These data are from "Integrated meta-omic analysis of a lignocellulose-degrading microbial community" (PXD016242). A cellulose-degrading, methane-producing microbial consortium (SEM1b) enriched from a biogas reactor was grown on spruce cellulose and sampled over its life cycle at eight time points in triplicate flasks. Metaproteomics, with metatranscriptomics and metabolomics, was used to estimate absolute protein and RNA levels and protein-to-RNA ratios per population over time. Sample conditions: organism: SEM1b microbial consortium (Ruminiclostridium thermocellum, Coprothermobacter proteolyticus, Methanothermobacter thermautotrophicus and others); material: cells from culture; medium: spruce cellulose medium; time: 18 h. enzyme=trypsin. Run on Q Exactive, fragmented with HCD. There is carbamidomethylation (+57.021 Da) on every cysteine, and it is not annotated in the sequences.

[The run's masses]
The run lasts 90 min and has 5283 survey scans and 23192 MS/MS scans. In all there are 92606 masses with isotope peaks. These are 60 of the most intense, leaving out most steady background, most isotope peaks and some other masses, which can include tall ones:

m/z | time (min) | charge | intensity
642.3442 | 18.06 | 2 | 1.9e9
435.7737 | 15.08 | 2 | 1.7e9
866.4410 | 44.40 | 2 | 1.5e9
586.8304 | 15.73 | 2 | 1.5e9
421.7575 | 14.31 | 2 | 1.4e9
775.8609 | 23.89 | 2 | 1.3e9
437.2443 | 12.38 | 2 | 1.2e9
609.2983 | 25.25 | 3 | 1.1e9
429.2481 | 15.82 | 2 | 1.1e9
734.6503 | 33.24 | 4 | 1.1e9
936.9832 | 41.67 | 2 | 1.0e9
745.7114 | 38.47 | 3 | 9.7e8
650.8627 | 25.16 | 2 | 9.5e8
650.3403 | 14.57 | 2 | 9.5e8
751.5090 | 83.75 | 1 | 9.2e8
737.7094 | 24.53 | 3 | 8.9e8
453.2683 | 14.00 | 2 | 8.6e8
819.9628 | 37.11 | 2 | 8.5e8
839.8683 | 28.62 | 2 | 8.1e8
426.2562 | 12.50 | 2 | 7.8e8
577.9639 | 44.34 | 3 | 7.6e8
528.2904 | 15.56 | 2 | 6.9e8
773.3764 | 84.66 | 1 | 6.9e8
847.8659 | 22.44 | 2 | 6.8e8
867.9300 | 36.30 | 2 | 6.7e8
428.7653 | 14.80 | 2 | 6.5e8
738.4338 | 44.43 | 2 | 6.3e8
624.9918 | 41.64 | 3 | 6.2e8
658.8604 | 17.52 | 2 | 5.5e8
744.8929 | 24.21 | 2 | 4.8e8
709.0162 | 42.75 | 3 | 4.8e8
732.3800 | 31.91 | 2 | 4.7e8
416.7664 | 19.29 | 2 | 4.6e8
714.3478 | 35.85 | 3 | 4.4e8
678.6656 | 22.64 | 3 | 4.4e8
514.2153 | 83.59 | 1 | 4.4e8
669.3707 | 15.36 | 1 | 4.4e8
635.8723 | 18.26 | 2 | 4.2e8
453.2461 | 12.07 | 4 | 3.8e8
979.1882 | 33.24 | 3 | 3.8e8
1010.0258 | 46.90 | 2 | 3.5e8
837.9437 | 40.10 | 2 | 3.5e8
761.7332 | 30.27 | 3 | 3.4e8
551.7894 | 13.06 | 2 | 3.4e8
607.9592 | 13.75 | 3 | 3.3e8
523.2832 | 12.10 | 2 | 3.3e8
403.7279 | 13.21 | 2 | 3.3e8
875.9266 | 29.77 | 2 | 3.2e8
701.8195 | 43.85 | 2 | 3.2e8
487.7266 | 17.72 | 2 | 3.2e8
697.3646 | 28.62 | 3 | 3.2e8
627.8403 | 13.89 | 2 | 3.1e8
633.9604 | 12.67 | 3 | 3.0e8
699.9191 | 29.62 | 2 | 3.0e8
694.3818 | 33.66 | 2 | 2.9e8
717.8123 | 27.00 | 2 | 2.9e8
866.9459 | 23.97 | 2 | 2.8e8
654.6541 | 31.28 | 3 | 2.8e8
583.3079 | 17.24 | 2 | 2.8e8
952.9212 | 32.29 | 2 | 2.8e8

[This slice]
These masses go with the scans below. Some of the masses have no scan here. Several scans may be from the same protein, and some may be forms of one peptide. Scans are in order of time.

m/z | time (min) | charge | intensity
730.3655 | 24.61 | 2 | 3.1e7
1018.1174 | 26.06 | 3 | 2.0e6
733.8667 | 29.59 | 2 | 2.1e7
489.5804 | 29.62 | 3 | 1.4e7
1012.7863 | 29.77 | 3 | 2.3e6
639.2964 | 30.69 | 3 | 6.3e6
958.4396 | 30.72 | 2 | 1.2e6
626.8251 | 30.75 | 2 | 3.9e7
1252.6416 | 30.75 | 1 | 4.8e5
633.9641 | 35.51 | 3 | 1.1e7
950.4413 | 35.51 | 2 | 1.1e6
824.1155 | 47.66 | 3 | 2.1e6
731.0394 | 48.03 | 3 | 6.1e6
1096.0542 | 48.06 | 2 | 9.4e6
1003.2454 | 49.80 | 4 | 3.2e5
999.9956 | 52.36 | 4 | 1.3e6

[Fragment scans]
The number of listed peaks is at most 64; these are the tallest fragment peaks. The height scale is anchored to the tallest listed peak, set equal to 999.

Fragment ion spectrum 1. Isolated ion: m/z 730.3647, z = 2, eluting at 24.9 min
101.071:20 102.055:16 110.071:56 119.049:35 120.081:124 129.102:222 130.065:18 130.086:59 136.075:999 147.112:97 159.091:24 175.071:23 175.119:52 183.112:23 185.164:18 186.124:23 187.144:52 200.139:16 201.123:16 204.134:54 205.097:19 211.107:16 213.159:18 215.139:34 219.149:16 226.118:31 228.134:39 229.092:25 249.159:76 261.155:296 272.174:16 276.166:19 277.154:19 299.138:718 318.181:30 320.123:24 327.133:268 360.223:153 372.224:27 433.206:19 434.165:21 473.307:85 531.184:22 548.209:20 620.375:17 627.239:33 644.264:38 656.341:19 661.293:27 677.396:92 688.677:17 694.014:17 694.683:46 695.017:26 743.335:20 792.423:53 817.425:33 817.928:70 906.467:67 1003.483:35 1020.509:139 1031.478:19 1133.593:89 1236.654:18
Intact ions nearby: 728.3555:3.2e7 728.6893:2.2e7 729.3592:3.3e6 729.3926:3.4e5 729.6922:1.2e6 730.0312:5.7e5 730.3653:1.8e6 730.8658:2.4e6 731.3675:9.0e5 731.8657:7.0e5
Identified fragments: {"imm(F)": 120.081, "y1-H2O": 129.102, "y1-NH3": 130.086, "imm(Y)": 136.075, "y1": 147.112, "LV-CO internal": 185.164, "y2-H2O": 186.124, "IN-CO internal": 200.139, "y2": 204.134, "GF internal": 205.097, "LV internal": 213.159, "IN internal": 228.134, "NN internal": 229.092, "YI-CO internal": 249.159, "y3": 261.155, "YI internal": 277.154, "a2": 299.138, "GFL internal": 318.181, "DGF internal": 320.123, "b2": 327.133, "y4": 360.223, "DGFL internal": 433.206, "NDGF internal": 434.165, "y5": 473.307, "y6": 620.375, "y7": 677.396, "y8": 792.423, "y9": 906.467, "y10-NH3": 1003.483, "y10": 1020.509, "y11": 1133.593}
Top candidate: YYINNDGFLVGGK [very high]
Protein: Copper amine oxidase-like domain-containing protein (Cthe_1912, A3DGQ2, Acetivibrio thermocellus)

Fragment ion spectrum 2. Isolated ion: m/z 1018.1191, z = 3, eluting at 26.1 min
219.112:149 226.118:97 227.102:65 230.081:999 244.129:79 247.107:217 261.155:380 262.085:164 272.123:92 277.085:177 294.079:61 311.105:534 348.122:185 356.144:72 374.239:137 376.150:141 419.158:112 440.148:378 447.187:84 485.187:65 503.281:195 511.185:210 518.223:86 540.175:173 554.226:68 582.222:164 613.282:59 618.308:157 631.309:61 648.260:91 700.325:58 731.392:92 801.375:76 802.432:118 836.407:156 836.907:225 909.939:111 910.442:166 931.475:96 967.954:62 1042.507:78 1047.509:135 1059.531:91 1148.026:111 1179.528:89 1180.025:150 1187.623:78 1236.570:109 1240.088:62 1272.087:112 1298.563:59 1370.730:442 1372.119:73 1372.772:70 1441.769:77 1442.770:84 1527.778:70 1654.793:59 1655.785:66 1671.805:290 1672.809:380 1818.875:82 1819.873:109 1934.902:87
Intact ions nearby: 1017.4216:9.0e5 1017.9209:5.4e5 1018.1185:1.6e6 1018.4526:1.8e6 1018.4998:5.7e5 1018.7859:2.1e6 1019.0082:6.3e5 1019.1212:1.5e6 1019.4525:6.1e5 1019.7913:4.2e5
Identified fragments: {"y2-NH3": 244.129, "b2-CH4SO": 247.107, "y2": 261.155, "EAA internal": 272.123, "b2": 311.105, "M(ox)EA internal": 348.122, "PEE internal": 356.144, "y3": 374.239, "b3-CH4SO": 376.150, "M(ox)EAA internal": 419.158, "b3": 440.148, "b4-CH4SO": 447.187, "PEEE internal": 485.187, "y4": 503.281, "b4": 511.185, "b5-CH4SO": 518.223, "NM(ox)YD internal": 540.175, "a5": 554.226, "b5": 582.222, "PEEEK internal": 613.282, "y5": 618.308, "b6-CH4SO": 631.309, "y6": 731.392, "y7": 802.432, "y14++": 836.407, "y14++ 13C": 836.907, "y15++": 909.939, "y15++ 13C": 910.442, "y8": 931.475, "y9-NH3": 1042.507, "y9": 1059.531, "y19++": 1179.528, "y19++ 13C": 1180.025, "y10": 1187.623, "y14": 1671.805, "y14 13C": 1672.809, "y15": 1818.875, "y15 13C": 1819.873}
Top candidate: YM(ox)EAAINM(ox)YDFPEEEKQEALDEINK [very high]
Protein: Copper amine oxidase-like domain-containing protein (Cthe_1912, A3DGQ2, Acetivibrio thermocellus)

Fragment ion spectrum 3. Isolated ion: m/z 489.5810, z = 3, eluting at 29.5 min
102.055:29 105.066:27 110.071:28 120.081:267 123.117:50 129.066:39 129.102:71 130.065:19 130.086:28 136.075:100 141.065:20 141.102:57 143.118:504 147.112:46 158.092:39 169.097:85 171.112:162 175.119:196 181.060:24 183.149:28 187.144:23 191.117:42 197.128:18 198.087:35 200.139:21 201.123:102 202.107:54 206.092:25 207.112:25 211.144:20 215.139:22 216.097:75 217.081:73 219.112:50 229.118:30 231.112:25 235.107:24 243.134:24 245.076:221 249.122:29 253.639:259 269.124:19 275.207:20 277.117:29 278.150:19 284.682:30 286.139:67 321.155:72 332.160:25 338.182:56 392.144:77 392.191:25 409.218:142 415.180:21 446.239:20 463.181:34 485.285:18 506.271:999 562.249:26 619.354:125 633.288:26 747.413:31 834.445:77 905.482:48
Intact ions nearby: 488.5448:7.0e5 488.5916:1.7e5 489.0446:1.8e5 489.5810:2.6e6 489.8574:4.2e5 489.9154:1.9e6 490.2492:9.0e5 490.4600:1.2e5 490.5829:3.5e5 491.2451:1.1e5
Identified fragments: {"imm(E)": 102.055, "imm(F)": 120.081, "imm(Y)": 136.075, "PA-CO internal": 141.102, "a2": 143.118, "y1-NH3": 158.092, "PA internal": 169.097, "b2": 171.112, "y1": 175.119, "LP-CO internal": 183.149, "FA-CO internal": 191.117, "SQ-H2O internal": 198.087, "LD-CO internal": 201.123, "AY-CO internal": 207.112, "LP internal": 211.144, "SQ internal": 216.097, "DE-CO internal": 217.081, "FA internal": 219.112, "LD internal": 229.118, "AY internal": 235.107, "DE internal": 245.076, "EF-CO internal": 249.122, "y4++": 253.639, "EF internal": 277.117, "b3": 286.139, "y2-NH3": 321.155, "PAY internal": 332.160, "y2": 338.182, "DEF internal": 392.144, "y3-NH3": 392.191, "y3": 409.218, "b4": 415.180, "DEFA internal": 463.181, "y4": 506.271, "b5": 562.249, "y5": 619.354, "b6": 633.288, "y6": 747.413, "y7": 834.445, "y8": 905.482}
Top candidate: GLDEFASQLPAYR [very high]
Protein: Copper amine oxidase-like domain-containing protein (Cthe_1912, A3DGQ2, Acetivibrio thermocellus)

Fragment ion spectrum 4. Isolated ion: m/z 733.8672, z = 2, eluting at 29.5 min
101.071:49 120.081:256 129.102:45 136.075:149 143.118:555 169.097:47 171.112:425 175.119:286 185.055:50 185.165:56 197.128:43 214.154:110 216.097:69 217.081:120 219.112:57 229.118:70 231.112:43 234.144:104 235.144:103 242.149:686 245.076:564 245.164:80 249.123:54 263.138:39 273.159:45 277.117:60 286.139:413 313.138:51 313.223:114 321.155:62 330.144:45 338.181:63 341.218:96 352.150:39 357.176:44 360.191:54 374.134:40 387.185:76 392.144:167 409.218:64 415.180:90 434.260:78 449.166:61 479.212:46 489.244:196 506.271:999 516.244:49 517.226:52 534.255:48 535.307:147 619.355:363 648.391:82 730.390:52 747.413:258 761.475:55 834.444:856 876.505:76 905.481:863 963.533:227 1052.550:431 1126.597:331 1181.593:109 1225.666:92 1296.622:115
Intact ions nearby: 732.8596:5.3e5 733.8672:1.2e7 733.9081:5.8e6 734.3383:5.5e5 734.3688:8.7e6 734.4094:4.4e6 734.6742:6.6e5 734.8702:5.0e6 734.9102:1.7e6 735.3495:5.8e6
The same neutral mass as scan 3, in a different charge state and at about the same time. Shared peaks include that scan's y1, y2, y3, y4, y5, y6, y7 and y8.
Identified fragments: {"imm(Q)": 101.071, "imm(F)": 120.081, "imm(Y)": 136.075, "a2": 143.118, "PA internal": 169.097, "b2": 171.112, "y1": 175.119, "QL-CO internal": 214.154, "SQ internal": 216.097, "DE-CO internal": 217.081, "FA internal": 219.112, "LD internal": 229.118, "QL internal": 242.149, "DE internal": 245.076, "EF-CO internal": 249.123, "EF internal": 277.117, "b3": 286.139, "y2-NH3": 321.155, "y2": 338.181, "DEF-H2O internal": 374.134, "a4": 387.185, "DEF internal": 392.144, "y3": 409.218, "b4": 415.180, "y4-NH3": 489.244, "y4": 506.271, "y5": 619.355, "y6-NH3": 730.390, "y6": 747.413, "y7": 834.444, "y8": 905.481, "y9": 1052.550, "y10": 1181.593, "y11": 1296.622}
Top candidate: GLDEFASQLPAYR [very high]
Protein: Copper amine oxidase-like domain-containing protein (Cthe_1912, A3DGQ2, Acetivibrio thermocellus)

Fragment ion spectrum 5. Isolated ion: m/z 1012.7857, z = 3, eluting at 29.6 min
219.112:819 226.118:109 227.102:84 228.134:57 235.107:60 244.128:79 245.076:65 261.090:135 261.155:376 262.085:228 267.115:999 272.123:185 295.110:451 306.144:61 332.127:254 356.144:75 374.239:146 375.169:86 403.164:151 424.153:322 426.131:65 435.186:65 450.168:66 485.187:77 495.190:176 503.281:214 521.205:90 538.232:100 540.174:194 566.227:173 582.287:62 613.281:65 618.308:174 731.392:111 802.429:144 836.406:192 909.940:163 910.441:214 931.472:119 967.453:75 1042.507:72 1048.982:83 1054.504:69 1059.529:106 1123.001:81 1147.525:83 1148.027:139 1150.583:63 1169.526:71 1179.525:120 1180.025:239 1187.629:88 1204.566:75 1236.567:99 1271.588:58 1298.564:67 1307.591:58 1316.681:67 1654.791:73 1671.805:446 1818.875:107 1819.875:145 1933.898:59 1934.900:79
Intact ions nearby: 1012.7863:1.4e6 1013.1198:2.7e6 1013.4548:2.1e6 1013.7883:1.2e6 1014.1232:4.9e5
Relative to scan 2, this peptide measures about 16.00 Da lighter. Recurring here: that scan's y8, y9, y10, y14, y14++, y15, y15++ and y19++. Moved by the same mass: scan 2's b2 to 295.110, b3 to 424.153, b4 to 495.190, b5 to 566.227.
Identified fragments: {"PE internal": 227.102, "IN internal": 228.134, "y2-NH3": 244.128, "DE internal": 245.076, "ME internal": 261.090, "y2": 261.155, "NM(ox) internal": 262.085, "a2": 267.115, "EAA internal": 272.123, "b2": 295.110, "MEA internal": 332.127, "PEE internal": 356.144, "y3": 374.239, "INM(ox) internal": 375.169, "MEAA internal": 403.164, "b3": 424.153, "M(ox)YD internal": 426.131, "PEEE internal": 485.187, "b4": 495.190, "y4": 503.281, "a5": 538.232, "NM(ox)YD internal": 540.174, "b5": 566.227, "PEEEK internal": 613.281, "y5": 618.308, "y6": 731.392, "y7": 802.429, "y14++": 836.406, "y15++": 909.940, "y15++ 13C": 910.441, "y8": 931.472, "y16++": 967.453, "y9-NH3": 1042.507, "y17++": 1048.982, "y9": 1059.529, "y19-CH4SO++": 1147.525, "y19-CH4SO++ 13C": 1148.027, "y19++": 1179.525, "y19++ 13C": 1180.025, "y10": 1187.629, "y21++": 1271.588, "y14-NH3": 1654.791, "y14": 1671.805, "y15": 1818.875, "y15 13C": 1819.875, "y16": 1933.898, "y16 13C": 1934.900}
Top candidate: YMEAAINM(ox)YDFPEEEKQEALDEINK [very high]
Protein: Copper amine oxidase-like domain-containing protein (Cthe_1912, A3DGQ2, Acetivibrio thermocellus)

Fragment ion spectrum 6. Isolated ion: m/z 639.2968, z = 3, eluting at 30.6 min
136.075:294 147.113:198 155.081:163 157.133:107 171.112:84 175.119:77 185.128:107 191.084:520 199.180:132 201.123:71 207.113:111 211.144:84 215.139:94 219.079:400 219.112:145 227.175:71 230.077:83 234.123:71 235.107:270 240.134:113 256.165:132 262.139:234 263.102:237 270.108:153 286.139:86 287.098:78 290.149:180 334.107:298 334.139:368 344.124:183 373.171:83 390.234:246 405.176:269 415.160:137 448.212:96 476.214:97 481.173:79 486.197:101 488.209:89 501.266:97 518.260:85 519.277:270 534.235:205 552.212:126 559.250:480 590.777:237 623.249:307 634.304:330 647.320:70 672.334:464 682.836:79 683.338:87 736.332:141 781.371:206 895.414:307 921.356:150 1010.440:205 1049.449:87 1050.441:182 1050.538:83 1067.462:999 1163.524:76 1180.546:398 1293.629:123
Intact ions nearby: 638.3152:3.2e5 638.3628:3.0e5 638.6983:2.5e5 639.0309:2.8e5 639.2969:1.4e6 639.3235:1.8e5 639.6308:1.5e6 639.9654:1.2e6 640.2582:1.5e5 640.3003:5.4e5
Identified fragments: {"y1": 147.113, "b2-CH4SO": 155.081, "AL-CO internal": 157.133, "LG internal": 171.112, "AL internal": 185.128, "a2": 191.084, "LL-CO internal": 199.180, "b2": 219.079, "FA internal": 219.112, "LL internal": 227.175, "DN internal": 230.077, "DF-CO internal": 235.107, "AAL internal": 256.165, "y2": 262.139, "DF internal": 263.102, "b3-CH4SO": 270.108, "LGD internal": 286.139, "GDN internal": 287.098, "FAA internal": 290.149, "b3": 334.107, "ADF internal": 334.139, "DEK internal": 373.171, "y3": 390.234, "ADFA internal": 405.176, "y7++": 448.212, "b4": 481.173, "y4-H2O": 501.266, "y4": 519.277, "y9++": 534.235, "b5": 552.212, "b6-CH4SO": 559.250, "y10++": 590.777, "b6": 623.249, "y5": 634.304, "y11++": 647.320, "b7-CH4SO": 672.334, "y12++": 682.836, "y12++ 13C": 683.338, "b7": 736.332, "y6": 781.371, "y7": 895.414, "y8": 1010.440, "y9-H2O": 1049.449, "y9-NH3": 1050.441, "y9": 1067.462, "y10-NH3": 1163.524, "y10": 1180.546, "y11": 1293.629}
Top candidate: M(ox)ADFAALLGDNFDEKDK [very high]
Protein: Copper amine oxidase-like domain-containing protein (Cthe_1912, A3DGQ2, Acetivibrio thermocellus)

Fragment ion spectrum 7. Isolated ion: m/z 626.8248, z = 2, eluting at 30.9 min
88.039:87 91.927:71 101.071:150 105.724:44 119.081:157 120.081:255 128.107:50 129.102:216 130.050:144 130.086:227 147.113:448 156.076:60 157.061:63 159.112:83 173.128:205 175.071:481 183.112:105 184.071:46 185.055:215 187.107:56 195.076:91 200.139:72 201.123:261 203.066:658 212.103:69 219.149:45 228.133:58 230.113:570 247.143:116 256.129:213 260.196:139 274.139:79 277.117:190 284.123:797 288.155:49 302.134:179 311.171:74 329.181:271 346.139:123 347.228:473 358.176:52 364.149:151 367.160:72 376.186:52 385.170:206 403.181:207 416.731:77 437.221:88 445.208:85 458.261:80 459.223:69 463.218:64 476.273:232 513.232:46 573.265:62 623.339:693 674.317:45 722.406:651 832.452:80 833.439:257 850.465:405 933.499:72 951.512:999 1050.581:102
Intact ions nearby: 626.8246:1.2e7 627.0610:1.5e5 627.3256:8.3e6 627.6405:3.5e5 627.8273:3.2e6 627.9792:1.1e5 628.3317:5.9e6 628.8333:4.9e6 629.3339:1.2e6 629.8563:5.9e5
Identified fragments: {"a1": 88.039, "imm(Q)": 101.071, "imm(F)": 120.081, "y1-H2O": 129.102, "y1-NH3": 130.086, "y1": 147.113, "SV-CO internal": 159.112, "VT-CO internal": 173.128, "a2": 175.071, "VT-H2O internal": 183.112, "b2-H2O": 185.055, "SV internal": 187.107, "QV-CO internal": 200.139, "VT internal": 201.123, "b2": 203.066, "TQ-H2O internal": 212.103, "VF-CO internal": 219.149, "QV internal": 228.133, "TQ internal": 230.113, "VF internal": 247.143, "y2": 260.196, "a3": 274.139, "FE internal": 277.117, "b3-H2O": 284.123, "SVT internal": 288.155, "b3": 302.134, "VTQ-H2O internal": 311.171, "VTQ internal": 329.181, "FES-H2O internal": 346.139, "y3": 347.228, "VFE-H2O internal": 358.176, "FES internal": 364.149, "VFE internal": 376.186, "b4-H2O": 385.170, "b4": 403.181, "y7-H2O++": 416.731, "y4-H2O": 458.261, "VFES internal": 463.218, "y4": 476.273, "b5-H2O": 513.232, "y5": 623.339, "y6": 722.406, "y7-H2O": 832.452, "y7-NH3": 833.439, "y7": 850.465, "y8-H2O": 933.499, "y8": 951.512, "y9": 1050.581}
Top candidate: DSVTQVFESIK [very high]
Protein: Copper amine oxidase-like domain-containing protein (Cthe_1912, A3DGQ2, Acetivibrio thermocellus)

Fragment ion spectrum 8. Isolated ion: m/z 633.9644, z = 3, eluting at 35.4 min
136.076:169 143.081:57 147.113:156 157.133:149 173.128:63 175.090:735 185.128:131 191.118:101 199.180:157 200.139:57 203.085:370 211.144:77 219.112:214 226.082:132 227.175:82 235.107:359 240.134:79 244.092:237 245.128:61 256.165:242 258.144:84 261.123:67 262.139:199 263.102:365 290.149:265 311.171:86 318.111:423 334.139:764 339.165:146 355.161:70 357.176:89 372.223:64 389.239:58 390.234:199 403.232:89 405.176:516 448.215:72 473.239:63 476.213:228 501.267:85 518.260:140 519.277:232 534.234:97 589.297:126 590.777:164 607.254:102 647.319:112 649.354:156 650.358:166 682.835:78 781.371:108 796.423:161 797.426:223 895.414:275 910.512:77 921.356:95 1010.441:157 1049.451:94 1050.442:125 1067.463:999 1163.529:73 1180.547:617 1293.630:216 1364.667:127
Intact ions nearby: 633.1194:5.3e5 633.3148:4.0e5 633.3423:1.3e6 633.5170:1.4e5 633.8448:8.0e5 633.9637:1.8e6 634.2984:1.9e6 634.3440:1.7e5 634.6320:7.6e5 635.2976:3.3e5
Against scan 6, the neutral mass is about 16.00 Da lighter. Recurring here: that scan's y8, y9, y9++, y10, y10++, y11, y11++ and y12++. Moved by the same mass: scan 6's b2 to 203.085, b3 to 318.111, b6 to 607.254.
Identified fragments: {"AA internal": 143.081, "y1": 147.113, "AL-CO internal": 157.133, "a2": 175.090, "AL internal": 185.128, "FA-CO internal": 191.118, "LL-CO internal": 199.180, "b2": 203.085, "FA internal": 219.112, "LL internal": 227.175, "DF-CO internal": 235.107, "EK-H2O internal": 240.134, "AAL internal": 256.165, "EK internal": 258.144, "y2": 262.139, "DF internal": 263.102, "FAA internal": 290.149, "b3": 318.111, "ADF internal": 334.139, "y3-H2O": 372.223, "y3": 390.234, "FAAL internal": 403.232, "ADFA internal": 405.176, "y7++": 448.215, "y4-H2O": 501.267, "y4": 519.277, "y9++": 534.234, "y10++": 590.777, "b6": 607.254, "y11++": 647.319, "y12++": 682.835, "y6": 781.371, "y7": 895.414, "y8": 1010.441, "y9-H2O": 1049.451, "y9-NH3": 1050.442, "y9": 1067.463, "y10-NH3": 1163.529, "y10": 1180.547, "y11": 1293.630, "y12": 1364.667}
Top candidate: MADFAALLGDNFDEKDK [very high]
Protein: Copper amine oxidase-like domain-containing protein (Cthe_1912, A3DGQ2, Acetivibrio thermocellus)
Likely interfering peptide: ENLLFPYLEK, 2+, precursor 633.34. Ions: b2 244.092, b3 357.176, y3 389.239, y5 649.354, y6 796.423

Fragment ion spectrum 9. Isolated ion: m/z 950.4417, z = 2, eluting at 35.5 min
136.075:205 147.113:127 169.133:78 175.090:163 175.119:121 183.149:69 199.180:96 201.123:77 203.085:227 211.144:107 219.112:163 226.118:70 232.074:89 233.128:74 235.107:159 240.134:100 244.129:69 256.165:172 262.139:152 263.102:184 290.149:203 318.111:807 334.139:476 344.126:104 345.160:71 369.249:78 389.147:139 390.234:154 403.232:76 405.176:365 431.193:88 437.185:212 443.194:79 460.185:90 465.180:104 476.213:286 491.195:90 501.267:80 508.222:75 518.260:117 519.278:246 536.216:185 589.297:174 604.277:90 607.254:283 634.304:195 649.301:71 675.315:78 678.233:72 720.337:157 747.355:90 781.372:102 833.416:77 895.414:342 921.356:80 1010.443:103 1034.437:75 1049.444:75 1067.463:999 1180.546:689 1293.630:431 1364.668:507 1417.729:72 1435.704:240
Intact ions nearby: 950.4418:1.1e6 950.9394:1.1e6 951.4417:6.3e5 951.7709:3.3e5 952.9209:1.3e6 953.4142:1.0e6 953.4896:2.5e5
Same neutral mass as scan 8, in a different charge state and at about the same time. Shared peaks include scan 8's y4, y6, y7, y8, y9, y10, y11 and y12.
Identified fragments: {"y1": 147.113, "a2": 175.090, "b2": 203.085, "FA internal": 219.112, "DF-CO internal": 235.107, "y2-H2O": 244.129, "AAL internal": 256.165, "y2": 262.139, "DF internal": 263.102, "FAA internal": 290.149, "b3": 318.111, "ADF internal": 334.139, "AALL internal": 369.249, "y3": 390.234, "FAAL internal": 403.232, "ADFA internal": 405.176, "a4": 437.185, "b4": 465.180, "y4-H2O": 501.267, "a5": 508.222, "y4": 519.278, "b5": 536.216, "b6": 607.254, "y5": 634.304, "b7": 720.337, "y6": 781.372, "b8": 833.416, "y7": 895.414, "y8": 1010.443, "y9-H2O": 1049.444, "y9": 1067.463, "y10": 1180.546, "y11": 1293.630, "y12": 1364.668, "y13": 1435.704}
Top candidate: MADFAALLGDNFDEKDK [very high]
Protein: Copper amine oxidase-like domain-containing protein (Cthe_1912, A3DGQ2, Acetivibrio thermocellus)

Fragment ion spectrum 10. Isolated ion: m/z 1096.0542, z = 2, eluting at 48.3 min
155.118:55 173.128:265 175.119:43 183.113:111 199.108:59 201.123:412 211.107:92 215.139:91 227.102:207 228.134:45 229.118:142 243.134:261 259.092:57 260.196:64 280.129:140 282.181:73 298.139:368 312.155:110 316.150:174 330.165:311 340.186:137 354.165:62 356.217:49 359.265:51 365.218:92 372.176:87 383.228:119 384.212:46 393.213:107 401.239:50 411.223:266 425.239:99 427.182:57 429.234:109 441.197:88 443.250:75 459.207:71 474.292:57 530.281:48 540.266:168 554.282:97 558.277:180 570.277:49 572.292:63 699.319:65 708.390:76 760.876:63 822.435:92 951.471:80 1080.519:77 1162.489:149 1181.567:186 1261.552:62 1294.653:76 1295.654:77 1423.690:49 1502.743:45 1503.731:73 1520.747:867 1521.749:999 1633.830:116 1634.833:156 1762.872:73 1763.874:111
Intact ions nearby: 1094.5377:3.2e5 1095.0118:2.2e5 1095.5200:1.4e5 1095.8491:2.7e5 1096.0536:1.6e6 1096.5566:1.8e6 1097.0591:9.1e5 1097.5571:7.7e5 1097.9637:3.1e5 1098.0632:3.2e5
Identified fragments: {"PE-CO internal": 199.108, "a2": 201.123, "b2-H2O": 211.107, "IT internal": 215.139, "PE internal": 227.102, "b2": 229.118, "IE internal": 243.134, "EE internal": 259.092, "y2": 260.196, "b3-H2O": 298.139, "SIE-H2O internal": 312.155, "b3": 316.150, "SIE internal": 330.165, "ELP internal": 340.186, "IEL internal": 356.217, "y3": 359.265, "a4": 401.239, "b4-H2O": 411.223, "b4": 429.234, "SIEL internal": 443.250, "y4": 474.292, "a5": 530.281, "b5-H2O": 540.266, "b5": 558.277, "PEITE internal": 570.277, "PEITEE internal": 699.319, "y6": 708.390, "y13++": 760.876, "y7": 822.435, "y8": 951.471, "y9": 1080.519, "y10": 1181.567, "y11": 1294.653, "y11 13C": 1295.654, "y12": 1423.690, "y13-H2O": 1502.743, "y13-NH3": 1503.731, "y13": 1520.747, "y13 13C": 1521.749, "y14": 1633.830, "y14 13C": 1634.833, "y15": 1762.872, "y15 13C": 1763.874}
Top candidate: EVSIELPEITEENSFDVLK [very high]
Protein: Copper amine oxidase-like domain-containing protein (Cthe_1912, A3DGQ2, Acetivibrio thermocellus)

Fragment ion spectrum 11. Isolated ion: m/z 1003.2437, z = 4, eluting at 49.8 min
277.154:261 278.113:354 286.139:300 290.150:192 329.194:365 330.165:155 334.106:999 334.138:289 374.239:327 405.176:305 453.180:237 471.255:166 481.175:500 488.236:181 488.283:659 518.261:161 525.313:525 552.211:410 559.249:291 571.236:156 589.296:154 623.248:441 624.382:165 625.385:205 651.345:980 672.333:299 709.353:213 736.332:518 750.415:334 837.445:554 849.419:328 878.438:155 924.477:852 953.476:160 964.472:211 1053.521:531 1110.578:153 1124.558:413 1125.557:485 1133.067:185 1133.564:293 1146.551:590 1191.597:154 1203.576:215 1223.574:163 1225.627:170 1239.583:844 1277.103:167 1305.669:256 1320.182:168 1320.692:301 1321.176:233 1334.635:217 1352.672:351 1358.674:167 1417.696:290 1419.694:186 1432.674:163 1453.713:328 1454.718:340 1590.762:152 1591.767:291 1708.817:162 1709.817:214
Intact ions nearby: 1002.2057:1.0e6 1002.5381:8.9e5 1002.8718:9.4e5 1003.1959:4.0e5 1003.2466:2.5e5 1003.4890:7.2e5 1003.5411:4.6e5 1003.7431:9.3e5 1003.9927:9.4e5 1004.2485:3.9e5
Compared with scan 6, the neutral mass is about 2094.08 Da heavier. Shared peaks include scan 6's b3, b4, b5, b6 and b7.
Identified fragments: {"LY internal": 277.154, "YN internal": 278.113, "LGD internal": 286.139, "FAA internal": 290.150, "TID internal": 330.165, "b3": 334.106, "ADF internal": 334.138, "y3": 374.239, "ADFA internal": 405.176, "a4": 453.180, "y4-NH3": 471.255, "b4": 481.175, "y4": 488.283, "y9-H2O++": 518.261, "b5": 552.211, "b6-CH4SO": 559.249, "b6": 623.248, "y5": 651.345, "b7-CH4SO": 672.333, "b7": 736.332, "y6": 750.415, "y7": 837.445, "b8": 849.419, "y8": 924.477, "y9": 1053.521, "y10": 1124.558, "y10 13C": 1125.557, "y11": 1239.583, "y12": 1352.672, "y13": 1453.713, "y13 13C": 1454.718}
Top candidate: M(ox)ADFAALLGDNFDEKDKNGVLYLTIDAESSVYNINK [high]
Protein: Copper amine oxidase-like domain-containing protein (Cthe_1912, A3DGQ2, Acetivibrio thermocellus)

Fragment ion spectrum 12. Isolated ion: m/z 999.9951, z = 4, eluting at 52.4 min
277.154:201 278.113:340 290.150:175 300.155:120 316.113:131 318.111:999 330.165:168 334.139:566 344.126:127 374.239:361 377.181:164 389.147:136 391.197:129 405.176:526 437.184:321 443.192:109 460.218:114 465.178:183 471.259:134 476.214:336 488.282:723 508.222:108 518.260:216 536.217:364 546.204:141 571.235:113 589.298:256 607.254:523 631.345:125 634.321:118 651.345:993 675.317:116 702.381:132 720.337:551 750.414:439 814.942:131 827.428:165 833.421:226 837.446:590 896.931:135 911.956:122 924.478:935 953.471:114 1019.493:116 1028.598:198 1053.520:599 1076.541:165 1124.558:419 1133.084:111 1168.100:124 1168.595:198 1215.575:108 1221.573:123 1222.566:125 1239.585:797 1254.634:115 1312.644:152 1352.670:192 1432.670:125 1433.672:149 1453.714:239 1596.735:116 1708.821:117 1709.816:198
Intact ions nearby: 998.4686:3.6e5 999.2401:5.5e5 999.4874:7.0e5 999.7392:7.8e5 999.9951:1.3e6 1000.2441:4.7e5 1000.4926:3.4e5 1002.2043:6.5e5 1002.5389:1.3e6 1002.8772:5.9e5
Identified fragments: {"LY internal": 277.154, "YN internal": 278.113, "FAA internal": 290.150, "IDA internal": 300.155, "DAE internal": 316.113, "b3": 318.111, "TID internal": 330.165, "ADF internal": 334.139, "y3": 374.239, "VYN internal": 377.181, "YNI internal": 391.197, "ADFA internal": 405.176, "a4": 437.184, "b4": 465.178, "y4-NH3": 471.259, "y4": 488.282, "a5": 508.222, "y9-H2O++": 518.260, "b5": 536.217, "b6": 607.254, "y5-NH3": 634.321, "y5": 651.345, "b7": 720.337, "y6": 750.414, "b8": 833.421, "y7": 837.446, "y8": 924.478, "y9": 1053.520, "y10": 1124.558, "y11-H2O": 1221.573, "y11-NH3": 1222.566, "y11": 1239.585, "b24-H2O++": 1312.644, "y12": 1352.670, "y13": 1453.714}
Top candidate: MADFAALLGDNFDEKDKNGVLYLTIDAESSVYNINK at M+3 [moderate] or MADFAALLGDNFDEKDKN(deam)GVLYLTIDAESSVYNINK at M+2 [very low]
A deamidated peptide is hard to tell from a heavier isotope of the unmodified one.
Protein: Copper amine oxidase-like domain-containing protein (Cthe_1912, A3DGQ2, Acetivibrio thermocellus)

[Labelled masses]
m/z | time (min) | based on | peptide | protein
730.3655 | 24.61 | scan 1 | YYINNDGFLVGGK | Copper amine oxidase-like domain-containing protein (A3DGQ2)
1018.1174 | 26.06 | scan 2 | YM(ox)EAAINM(ox)YDFPEEEKQEALDEINK | Copper amine oxidase-like domain-containing protein (A3DGQ2)
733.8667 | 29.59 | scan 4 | GLDEFASQLPAYR | Copper amine oxidase-like domain-containing protein (A3DGQ2)
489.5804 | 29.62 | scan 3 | GLDEFASQLPAYR | Copper amine oxidase-like domain-containing protein (A3DGQ2)
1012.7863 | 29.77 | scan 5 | YMEAAINM(ox)YDFPEEEKQEALDEINK | Copper amine oxidase-like domain-containing protein (A3DGQ2)
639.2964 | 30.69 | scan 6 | M(ox)ADFAALLGDNFDEKDK | Copper amine oxidase-like domain-containing protein (A3DGQ2)
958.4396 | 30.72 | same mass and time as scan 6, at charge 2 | M(ox)ADFAALLGDNFDEKDK | Copper amine oxidase-like domain-containing protein (A3DGQ2)
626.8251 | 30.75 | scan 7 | DSVTQVFESIK | Copper amine oxidase-like domain-containing protein (A3DGQ2)
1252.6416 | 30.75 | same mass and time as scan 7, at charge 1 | DSVTQVFESIK | Copper amine oxidase-like domain-containing protein (A3DGQ2)
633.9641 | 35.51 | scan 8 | MADFAALLGDNFDEKDK | Copper amine oxidase-like domain-containing protein (A3DGQ2)
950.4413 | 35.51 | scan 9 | MADFAALLGDNFDEKDK | Copper amine oxidase-like domain-containing protein (A3DGQ2)
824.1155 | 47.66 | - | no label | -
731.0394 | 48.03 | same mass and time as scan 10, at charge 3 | EVSIELPEITEENSFDVLK | Copper amine oxidase-like domain-containing protein (A3DGQ2)
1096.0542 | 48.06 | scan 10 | EVSIELPEITEENSFDVLK | Copper amine oxidase-like domain-containing protein (A3DGQ2)
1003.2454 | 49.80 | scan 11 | M(ox)ADFAALLGDNFDEKDKNGVLYLTIDAESSVYNINK | Copper amine oxidase-like domain-containing protein (A3DGQ2)
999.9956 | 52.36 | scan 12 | MADFAALLGDNFDEKDKNGVLYLTIDAESSVYNINK at M+3 (uncertain) | Copper amine oxidase-like domain-containing protein (A3DGQ2)

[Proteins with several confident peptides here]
- Scans 1, 2, 3, 4, 5, 6, 7, 8, 9, 10, 11 and 12: 7 peptides of Copper amine oxidase-like domain-containing protein (Cthe_1912, A3DGQ2, Acetivibrio thermocellus). These scans cover residues 254-302, 316-328 and 337-391 of its 535 residues.